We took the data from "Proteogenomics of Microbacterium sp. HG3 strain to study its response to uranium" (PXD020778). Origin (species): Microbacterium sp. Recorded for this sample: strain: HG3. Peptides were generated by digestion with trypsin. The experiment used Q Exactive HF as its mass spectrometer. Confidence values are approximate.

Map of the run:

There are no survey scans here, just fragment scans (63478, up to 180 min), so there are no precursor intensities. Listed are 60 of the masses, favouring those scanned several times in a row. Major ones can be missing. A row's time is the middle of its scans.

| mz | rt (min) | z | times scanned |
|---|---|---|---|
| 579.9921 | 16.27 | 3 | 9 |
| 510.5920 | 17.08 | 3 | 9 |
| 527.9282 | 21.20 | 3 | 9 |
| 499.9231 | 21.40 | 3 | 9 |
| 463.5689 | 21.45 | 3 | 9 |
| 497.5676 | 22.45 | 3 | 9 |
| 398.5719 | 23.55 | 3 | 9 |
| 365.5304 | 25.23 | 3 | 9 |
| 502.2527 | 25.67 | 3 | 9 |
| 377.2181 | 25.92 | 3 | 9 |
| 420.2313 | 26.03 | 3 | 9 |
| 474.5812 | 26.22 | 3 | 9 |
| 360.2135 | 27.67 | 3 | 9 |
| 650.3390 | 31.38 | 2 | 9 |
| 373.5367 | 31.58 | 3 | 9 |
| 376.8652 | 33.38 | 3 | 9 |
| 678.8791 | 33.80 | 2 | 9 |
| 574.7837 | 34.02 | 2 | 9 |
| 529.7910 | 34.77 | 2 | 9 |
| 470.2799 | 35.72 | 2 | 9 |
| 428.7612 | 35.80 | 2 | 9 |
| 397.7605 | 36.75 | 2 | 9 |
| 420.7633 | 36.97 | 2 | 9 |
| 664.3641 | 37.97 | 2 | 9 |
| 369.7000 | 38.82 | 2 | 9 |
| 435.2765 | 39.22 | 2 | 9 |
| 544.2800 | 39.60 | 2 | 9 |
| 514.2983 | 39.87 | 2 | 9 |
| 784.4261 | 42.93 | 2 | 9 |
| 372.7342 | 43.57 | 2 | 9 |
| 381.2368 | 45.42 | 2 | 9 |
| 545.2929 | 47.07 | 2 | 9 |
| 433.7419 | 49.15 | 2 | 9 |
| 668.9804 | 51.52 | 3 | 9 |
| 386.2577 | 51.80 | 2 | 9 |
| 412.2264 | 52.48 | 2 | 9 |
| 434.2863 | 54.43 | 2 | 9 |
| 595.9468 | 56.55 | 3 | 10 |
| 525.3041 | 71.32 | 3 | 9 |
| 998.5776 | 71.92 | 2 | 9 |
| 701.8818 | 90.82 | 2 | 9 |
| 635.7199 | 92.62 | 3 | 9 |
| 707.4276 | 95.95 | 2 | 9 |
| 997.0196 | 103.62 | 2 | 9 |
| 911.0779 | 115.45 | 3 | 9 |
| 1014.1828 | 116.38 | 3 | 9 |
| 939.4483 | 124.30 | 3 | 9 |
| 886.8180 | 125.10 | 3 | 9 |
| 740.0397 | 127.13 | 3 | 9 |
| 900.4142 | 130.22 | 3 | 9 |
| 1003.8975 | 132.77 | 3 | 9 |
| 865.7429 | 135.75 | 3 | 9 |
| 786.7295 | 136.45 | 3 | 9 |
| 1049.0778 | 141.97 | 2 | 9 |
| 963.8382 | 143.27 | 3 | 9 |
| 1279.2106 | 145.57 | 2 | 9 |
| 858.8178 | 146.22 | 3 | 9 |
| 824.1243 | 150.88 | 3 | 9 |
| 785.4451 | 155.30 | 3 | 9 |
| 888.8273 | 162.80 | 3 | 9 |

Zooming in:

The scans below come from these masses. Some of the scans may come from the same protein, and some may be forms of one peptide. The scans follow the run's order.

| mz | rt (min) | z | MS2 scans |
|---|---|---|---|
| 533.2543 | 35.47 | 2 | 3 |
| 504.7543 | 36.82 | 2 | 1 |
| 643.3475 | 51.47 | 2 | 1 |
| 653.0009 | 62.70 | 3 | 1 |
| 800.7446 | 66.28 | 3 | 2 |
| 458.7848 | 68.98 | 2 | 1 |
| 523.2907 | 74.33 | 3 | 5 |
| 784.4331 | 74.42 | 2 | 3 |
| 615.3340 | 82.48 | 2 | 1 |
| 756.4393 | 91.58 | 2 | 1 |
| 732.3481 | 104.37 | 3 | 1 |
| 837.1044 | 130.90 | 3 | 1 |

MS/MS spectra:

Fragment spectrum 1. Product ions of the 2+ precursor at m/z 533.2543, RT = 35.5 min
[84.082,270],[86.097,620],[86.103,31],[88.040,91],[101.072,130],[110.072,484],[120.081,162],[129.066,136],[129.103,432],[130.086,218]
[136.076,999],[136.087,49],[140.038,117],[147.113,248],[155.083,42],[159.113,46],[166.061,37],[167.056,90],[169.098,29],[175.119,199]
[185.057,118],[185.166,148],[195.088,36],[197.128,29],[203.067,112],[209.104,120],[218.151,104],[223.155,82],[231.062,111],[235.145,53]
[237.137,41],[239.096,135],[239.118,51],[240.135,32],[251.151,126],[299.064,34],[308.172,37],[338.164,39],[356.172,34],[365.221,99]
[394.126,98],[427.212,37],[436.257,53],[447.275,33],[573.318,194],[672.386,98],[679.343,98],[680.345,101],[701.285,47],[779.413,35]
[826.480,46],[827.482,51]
Proposed sequence: DDYVHAFAK - 99%
Source protein: 2,5-diketo-D-gluconic acid reductase (MLI01_06650, A0A4Y4B5M7, Microbacterium maritypicum)
Peak assignments: 84.082 Imm-K-17, 88.040 a1, 110.072 Imm-H, 120.081 Imm-F, 129.103 y1-18, 130.086 y1-17, 136.076 Imm-Y, 147.113 y1, 203.067 a2, 209.104 internal HA, 218.151 y2, 231.062 b2, 237.137 internal VH, 308.172 internal VHA, 356.172 internal HAF, 365.221 y3, 394.126 b3, 427.212 internal HAFA, 436.257 y4, 573.318 y5, 672.386 y6, 701.285 b6

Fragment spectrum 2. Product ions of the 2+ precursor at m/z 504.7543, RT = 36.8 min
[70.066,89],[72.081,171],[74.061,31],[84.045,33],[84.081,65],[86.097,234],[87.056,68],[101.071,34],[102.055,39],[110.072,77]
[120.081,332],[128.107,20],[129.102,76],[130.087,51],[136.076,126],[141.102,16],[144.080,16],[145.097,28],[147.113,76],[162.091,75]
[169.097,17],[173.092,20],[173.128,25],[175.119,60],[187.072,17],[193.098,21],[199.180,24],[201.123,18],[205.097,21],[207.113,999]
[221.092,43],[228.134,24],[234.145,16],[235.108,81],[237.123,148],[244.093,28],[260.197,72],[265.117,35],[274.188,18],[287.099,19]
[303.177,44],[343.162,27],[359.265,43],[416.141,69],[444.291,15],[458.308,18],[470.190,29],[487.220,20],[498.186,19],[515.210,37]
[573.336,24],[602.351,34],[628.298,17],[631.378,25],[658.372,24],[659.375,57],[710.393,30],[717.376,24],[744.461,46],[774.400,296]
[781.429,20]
Proposed sequence: SFGDNEVLK - 99%
Source protein: Amino acid ABC transporter ATP-binding protein (NMQ05_03680, A0ACD4B802, Microbacterium maritypicum)
Peak assignments: 72.081 Imm-V, 84.045 Imm-E-18, 84.081 Imm-K-17, 86.097 Imm-L/I, 87.056 Imm-N, 102.055 Imm-E, 120.081 Imm-F, 129.102 y1-18, 130.087 y1-17, 147.113 y1, 205.097 internal FG, 207.113 a2, 235.108 b2, 244.093 internal NE, 260.197 y2, 287.099 internal GDN, 343.162 internal NEV, 359.265 y3, 416.141 internal GDNE, 602.351 y5, 717.376 y6, 774.400 y7

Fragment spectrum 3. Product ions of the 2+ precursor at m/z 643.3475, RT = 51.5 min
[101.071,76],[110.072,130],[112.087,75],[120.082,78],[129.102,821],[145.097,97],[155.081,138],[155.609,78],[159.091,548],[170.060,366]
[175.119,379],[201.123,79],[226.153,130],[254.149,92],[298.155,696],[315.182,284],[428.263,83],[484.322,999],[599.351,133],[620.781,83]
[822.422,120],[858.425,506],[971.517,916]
Proposed sequence: WKLSGDDPLVR - 99%
Source protein: Diaminopimelate epimerase (dapF, A0ACD4B236, Microbacterium maritypicum)
Peak assignments: 112.087 Imm-R-17, 159.091 Imm-W, 175.119 y1, 201.123 internal LS, 298.155 b2-17, 315.182 b2, 428.263 b3, 484.322 y4, 599.351 y5, 858.425 y8, 971.517 y9

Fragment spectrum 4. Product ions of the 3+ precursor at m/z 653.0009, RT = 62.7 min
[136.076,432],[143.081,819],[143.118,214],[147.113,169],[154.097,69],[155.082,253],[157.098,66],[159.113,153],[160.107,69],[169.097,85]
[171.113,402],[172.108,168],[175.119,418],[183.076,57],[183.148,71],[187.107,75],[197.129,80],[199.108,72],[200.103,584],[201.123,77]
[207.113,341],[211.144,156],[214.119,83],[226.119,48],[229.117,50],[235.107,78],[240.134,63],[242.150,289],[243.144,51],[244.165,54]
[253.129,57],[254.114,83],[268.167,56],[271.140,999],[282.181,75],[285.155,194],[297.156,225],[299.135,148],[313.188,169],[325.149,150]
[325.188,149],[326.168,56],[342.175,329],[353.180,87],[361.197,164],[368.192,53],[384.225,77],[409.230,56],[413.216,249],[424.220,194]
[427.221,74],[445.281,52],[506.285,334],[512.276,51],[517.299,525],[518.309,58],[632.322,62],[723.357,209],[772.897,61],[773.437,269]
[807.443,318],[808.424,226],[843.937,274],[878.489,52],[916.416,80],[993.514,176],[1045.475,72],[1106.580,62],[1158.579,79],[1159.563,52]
Proposed sequence: AAQAAVAAQLETAEDRWR - 99%
Peak assignments: 143.081 b2, 143.118 internal AV-28, 171.113 internal AV, 172.108 internal AQ-28, 175.119 y1, 200.103 internal AQ, 242.150 internal QL, 243.144 a3, 253.129 b3-18, 254.114 b3-17, 271.140 b3, 313.188 internal AQL, 325.149 b4-17, 342.175 b4, 361.197 y2, 384.225 internal AAQL, 413.216 b5, 512.276 b6, 517.299 y3, 632.322 y4, 723.357 y12^2, 772.897 y13^2, 808.424 y14^2, 843.937 y15^2, 878.489 b10-17, 916.416 y7-17, 1045.475 y8-17

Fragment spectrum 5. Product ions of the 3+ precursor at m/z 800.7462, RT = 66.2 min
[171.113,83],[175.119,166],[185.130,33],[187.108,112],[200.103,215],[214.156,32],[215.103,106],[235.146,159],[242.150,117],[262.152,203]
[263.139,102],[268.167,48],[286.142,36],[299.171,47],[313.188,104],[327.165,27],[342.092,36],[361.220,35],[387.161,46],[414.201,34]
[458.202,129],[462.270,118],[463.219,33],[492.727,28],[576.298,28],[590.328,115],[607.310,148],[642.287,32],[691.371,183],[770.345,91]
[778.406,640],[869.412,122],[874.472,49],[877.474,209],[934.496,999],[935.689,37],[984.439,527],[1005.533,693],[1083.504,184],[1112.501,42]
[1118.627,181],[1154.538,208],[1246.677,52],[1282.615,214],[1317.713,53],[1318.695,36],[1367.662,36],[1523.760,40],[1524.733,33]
Proposed sequence: DDRAPSQVDVAQLAGVSTQTVSR - 99%
Source protein: LacI family DNA-binding transcriptional regulator (NMQ05_02065, A0ACD4B7T4, Microbacterium maritypicum)
Peak assignments: 171.113 internal VA, 175.119 y1, 185.130 internal LA, 187.108 internal VS, 200.103 internal AQ, 214.156 internal QL-28, 215.103 internal VD, 242.150 internal QL, 262.152 y2, 286.142 internal DVA, 299.171 internal VAQ, 313.188 internal AQL, 361.220 y3, 387.161 b3, 414.201 internal DVAQ, 458.202 b4, 462.270 y4, 492.727 b9^2, 590.328 y5, 642.287 b6, 691.371 y6, 770.345 b7, 778.406 y7, 869.412 b8, 877.474 y8, 934.496 y9, 984.439 b9, 1005.533 y10, 1083.504 b10, 1118.627 y11, 1154.538 b11, 1246.677 y12, 1282.615 b12, 1317.713 y13, 1523.760 b15

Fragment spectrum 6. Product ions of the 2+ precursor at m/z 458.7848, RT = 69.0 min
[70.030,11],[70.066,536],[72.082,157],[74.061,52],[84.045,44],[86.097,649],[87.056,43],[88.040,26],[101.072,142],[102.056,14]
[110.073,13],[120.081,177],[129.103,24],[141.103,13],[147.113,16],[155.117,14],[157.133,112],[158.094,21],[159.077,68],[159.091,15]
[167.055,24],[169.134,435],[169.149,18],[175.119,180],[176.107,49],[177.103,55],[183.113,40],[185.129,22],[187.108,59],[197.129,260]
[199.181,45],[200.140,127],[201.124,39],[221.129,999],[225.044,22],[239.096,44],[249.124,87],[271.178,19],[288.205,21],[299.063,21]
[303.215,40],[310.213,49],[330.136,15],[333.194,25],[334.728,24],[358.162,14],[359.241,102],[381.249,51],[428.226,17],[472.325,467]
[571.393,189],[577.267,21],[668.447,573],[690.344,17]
Proposed sequence: TFPVIALR - 99%
Source protein: NUDIX hydrolase (NMQ05_13755, A0ACD4B481, Microbacterium maritypicum)
Peak assignments: 70.066 Imm-P, 72.082 Imm-V, 74.061 a1, 86.097 Imm-L/I, 120.081 Imm-F, 157.133 internal IA-28, 158.094 y1-17, 169.134 internal PV-28, 175.119 y1, 185.129 internal IA, 197.129 internal PV, 221.129 a2, 249.124 b2, 271.178 y2-17, 288.205 y2, 310.213 internal PVI, 334.728 y6^2, 359.241 y3, 381.249 internal PVIA, 472.325 y4, 571.393 y5, 668.447 y6

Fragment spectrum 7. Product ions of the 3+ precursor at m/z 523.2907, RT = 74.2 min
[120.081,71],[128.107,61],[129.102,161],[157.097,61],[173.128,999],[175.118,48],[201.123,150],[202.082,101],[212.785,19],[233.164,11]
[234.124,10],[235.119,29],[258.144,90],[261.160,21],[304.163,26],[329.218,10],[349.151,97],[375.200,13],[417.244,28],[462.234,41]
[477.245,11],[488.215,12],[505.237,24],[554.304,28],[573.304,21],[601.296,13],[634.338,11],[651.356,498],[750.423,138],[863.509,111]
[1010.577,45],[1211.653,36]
Proposed sequence: SIGVSNFLVPHLER - 99%
Source protein: 2,5-diketo-D-gluconic acid reductase (MLI01_06650, A0A4Y4B5M7, Microbacterium maritypicum)
Peak assignments: 120.081 Imm-F, 129.102 internal GV-28, 157.097 internal GV, 173.128 a2, 175.118 y1, 201.123 b2, 202.082 internal SN, 233.164 internal FL-28, 235.119 internal PH, 258.144 b3, 261.160 internal FL, 304.163 y2, 349.151 internal SNF, 375.200 internal NFL, 417.244 y3, 462.234 internal SNFL, 477.245 internal PHLE, 554.304 y4, 651.356 y5, 750.423 y6, 863.509 y7, 1010.577 y8, 1211.653 y10

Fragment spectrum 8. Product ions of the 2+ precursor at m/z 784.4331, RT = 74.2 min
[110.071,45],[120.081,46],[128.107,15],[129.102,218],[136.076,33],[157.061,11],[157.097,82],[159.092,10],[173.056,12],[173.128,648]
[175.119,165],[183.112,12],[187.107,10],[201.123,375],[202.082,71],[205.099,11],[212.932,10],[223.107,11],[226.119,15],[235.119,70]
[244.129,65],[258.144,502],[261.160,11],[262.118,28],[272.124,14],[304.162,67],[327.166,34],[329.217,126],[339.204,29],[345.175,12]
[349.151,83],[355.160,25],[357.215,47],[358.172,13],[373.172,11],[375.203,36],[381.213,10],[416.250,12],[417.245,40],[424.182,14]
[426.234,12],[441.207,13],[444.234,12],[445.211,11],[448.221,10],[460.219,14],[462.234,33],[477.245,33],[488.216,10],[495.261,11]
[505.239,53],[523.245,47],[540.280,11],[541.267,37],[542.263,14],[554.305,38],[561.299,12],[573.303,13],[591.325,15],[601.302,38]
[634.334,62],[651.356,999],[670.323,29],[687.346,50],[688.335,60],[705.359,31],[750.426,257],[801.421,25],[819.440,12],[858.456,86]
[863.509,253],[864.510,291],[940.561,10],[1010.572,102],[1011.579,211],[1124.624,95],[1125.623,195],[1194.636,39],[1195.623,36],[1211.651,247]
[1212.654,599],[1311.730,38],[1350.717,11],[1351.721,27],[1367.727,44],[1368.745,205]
Same neutral mass as scan 7, in a different charge state and at about the same time. The peaks in common include scan 7's y2, y3, y4, y5, y6, y7, y8 and y10.
Proposed sequence: SIGVSNFLVPHLER - 99%
Source protein: 2,5-diketo-D-gluconic acid reductase (MLI01_06650, A0A4Y4B5M7, Microbacterium maritypicum)
Peak assignments: 110.071 Imm-H, 120.081 Imm-F, 129.102 internal GV-28, 157.097 internal GV, 173.128 a2, 175.119 y1, 183.112 b2-18, 187.107 internal VS, 201.123 b2, 202.082 internal SN, 226.119 internal GVS-18, 235.119 internal PH, 244.129 internal GVS, 258.144 b3, 261.160 internal FL, 262.118 internal NF, 304.162 y2, 329.217 a4, 339.204 b4-18, 349.151 internal SNF, 357.215 b4, 358.172 internal GVSN, 375.203 internal NFL, 417.245 y3, 426.234 b5-18, 448.221 internal VSNF, 462.234 internal SNFL, 477.245 internal PHLE, 540.280 b6-18, 541.267 b6-17, 554.305 y4, 634.334 y5-17, 651.356 y5, 687.346 b7-18, 688.335 b7-17, 705.359 b7, 750.426 y6, 801.421 b8-17, 863.509 y7, 1010.572 y8, 1124.624 y9, 1194.636 y10-17, 1211.651 y10, 1350.717 y12-17

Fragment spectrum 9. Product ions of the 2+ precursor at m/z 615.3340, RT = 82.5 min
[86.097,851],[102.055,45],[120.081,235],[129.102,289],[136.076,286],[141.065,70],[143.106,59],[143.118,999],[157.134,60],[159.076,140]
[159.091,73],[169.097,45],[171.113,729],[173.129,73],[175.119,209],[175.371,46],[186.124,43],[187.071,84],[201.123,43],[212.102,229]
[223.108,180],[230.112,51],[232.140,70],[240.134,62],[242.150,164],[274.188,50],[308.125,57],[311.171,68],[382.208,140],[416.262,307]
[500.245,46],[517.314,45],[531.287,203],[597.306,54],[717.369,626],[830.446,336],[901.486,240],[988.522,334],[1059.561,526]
Proposed sequence: AVASAIWDAIGR - 99%
Peak assignments: 86.097 Imm-L/I, 141.065 internal AS-18, 143.118 a2, 159.076 internal AS, 159.091 Imm-W, 171.113 b2, 175.119 y1, 187.071 internal DA, 212.102 internal ASA-18, 230.112 internal ASA, 232.140 y2, 242.150 b3, 311.171 b4-18, 382.208 b5-18, 416.262 y4, 531.287 y5, 717.369 y6, 830.446 y7, 901.486 y8, 988.522 y9, 1059.561 y10

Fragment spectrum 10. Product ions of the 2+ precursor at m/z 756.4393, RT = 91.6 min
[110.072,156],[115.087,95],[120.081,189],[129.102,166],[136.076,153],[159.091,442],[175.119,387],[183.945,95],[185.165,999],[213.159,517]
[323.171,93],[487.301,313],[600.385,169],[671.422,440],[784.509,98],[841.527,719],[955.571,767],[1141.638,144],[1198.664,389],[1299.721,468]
Proposed sequence: VITGWNGLAIGALAR - 98%
Source protein: Thioredoxin domain-containing protein (F6W70_04505, A0AAD3X437, Microbacterium maritypicum)
Peak assignments: 159.091 Imm-W, 175.119 y1, 185.165 a2, 213.159 b2, 487.301 y5, 600.385 y6, 671.422 y7, 784.509 y8, 841.527 y9, 955.571 y10, 1141.638 y11, 1198.664 y12, 1299.721 y13

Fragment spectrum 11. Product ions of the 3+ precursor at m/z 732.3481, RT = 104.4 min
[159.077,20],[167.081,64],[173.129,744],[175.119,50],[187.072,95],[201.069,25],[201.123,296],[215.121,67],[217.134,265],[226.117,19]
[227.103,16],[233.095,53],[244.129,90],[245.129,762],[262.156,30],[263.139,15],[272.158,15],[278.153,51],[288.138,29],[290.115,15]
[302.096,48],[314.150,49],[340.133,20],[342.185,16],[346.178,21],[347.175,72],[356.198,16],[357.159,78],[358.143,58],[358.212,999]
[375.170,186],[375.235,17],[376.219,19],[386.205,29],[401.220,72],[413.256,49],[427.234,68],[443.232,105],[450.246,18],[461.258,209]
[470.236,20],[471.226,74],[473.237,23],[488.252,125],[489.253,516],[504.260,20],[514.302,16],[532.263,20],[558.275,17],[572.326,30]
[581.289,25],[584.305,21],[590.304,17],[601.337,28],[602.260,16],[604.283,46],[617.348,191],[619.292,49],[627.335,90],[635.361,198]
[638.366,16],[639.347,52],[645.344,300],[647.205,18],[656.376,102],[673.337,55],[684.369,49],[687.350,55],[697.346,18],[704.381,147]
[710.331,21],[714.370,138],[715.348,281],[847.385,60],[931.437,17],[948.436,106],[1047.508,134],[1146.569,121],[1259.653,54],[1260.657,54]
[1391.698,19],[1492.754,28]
Proposed sequence: SLADEGMTMLVVTHEMGFAR - 99%
Source protein: Amino acid ABC transporter ATP-binding protein (NMQ05_03680, A0ACD4B802, Microbacterium maritypicum)
Peak assignments: 173.129 a2, 175.119 y1, 201.123 b2, 272.158 b3, 290.115 internal GMT, 302.096 internal DEG, 346.178 internal TML, 450.246 y4, 581.289 y5, 687.350 y12-17^2, 710.331 y6, 847.385 y7, 948.436 y8, 1047.508 y9, 1146.569 y10, 1259.653 y11, 1260.657 y11 M+1

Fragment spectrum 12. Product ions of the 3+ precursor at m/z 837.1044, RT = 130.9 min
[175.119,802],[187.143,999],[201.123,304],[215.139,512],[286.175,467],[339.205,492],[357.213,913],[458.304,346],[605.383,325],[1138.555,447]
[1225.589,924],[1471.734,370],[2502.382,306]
Proposed sequence: TIAAIPEATAVFVSSDEMAFGLIR - 90%
Source protein: LacI family DNA-binding transcriptional regulator (NMQ05_02065, A0ACD4B7T4, Microbacterium maritypicum)
Peak assignments: 175.119 y1, 187.143 a2, 215.139 b2, 286.175 b3, 339.205 b4-18, 357.213 b4, 458.304 y4, 605.383 y5, 1138.555 y10, 1225.589 y11, 1471.734 y13

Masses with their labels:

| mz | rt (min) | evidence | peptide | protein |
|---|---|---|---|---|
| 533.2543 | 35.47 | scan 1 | DDYVHAFAK | 2,5-diketo-D-gluconic acid reductase (A0A4Y4B5M7) |
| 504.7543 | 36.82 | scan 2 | SFGDNEVLK | Amino acid ABC transporter ATP-binding protein (A0ACD4B802) |
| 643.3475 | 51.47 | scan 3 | WKLSGDDPLVR | dapF |
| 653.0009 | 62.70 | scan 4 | AAQAAVAAQLETAEDRWR | - |
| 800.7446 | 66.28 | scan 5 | DDRAPSQVDVAQLAGVSTQTVSR | LacI family DNA-binding transcriptional regulator (A0ACD4B7T4) |
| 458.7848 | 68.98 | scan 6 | TFPVIALR | NUDIX hydrolase (A0ACD4B481) |
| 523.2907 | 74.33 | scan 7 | SIGVSNFLVPHLER | 2,5-diketo-D-gluconic acid reductase (A0A4Y4B5M7) |
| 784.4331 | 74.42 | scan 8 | SIGVSNFLVPHLER | 2,5-diketo-D-gluconic acid reductase (A0A4Y4B5M7) |
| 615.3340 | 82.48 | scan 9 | AVASAIWDAIGR | - |
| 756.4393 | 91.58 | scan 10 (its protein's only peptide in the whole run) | VITGWNGLAIGALAR | Thioredoxin domain-containing protein (A0AAD3X437) (rests on one peptide) |
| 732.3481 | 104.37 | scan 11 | SLADEGMTMLVVTHEMGFAR | Amino acid ABC transporter ATP-binding protein (A0ACD4B802) |
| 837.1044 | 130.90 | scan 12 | TIAAIPEATAVFVSSDEMAFGLIR | LacI family DNA-binding transcriptional regulator (A0ACD4B7T4) |

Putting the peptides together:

- Scans 1, 7 and 8: 2 peptides of 2,5-diketo-D-gluconic acid reductase (MLI01_06650, A0A4Y4B5M7, Microbacterium maritypicum). These scans cover residues 115-123 and 135-148 of its 278 residues.
- Scans 2 and 11: 2 peptides of Amino acid ABC transporter ATP-binding protein (NMQ05_03680, A0ACD4B802, Microbacterium maritypicum). These scans cover residues 21-29 and 192-211 of its 251 residues.
- Scans 5 and 12: 2 peptides of LacI family DNA-binding transcriptional regulator (NMQ05_02065, A0ACD4B7T4, Microbacterium maritypicum). These scans cover residues 8-30 and 239-262 of its 344 residues.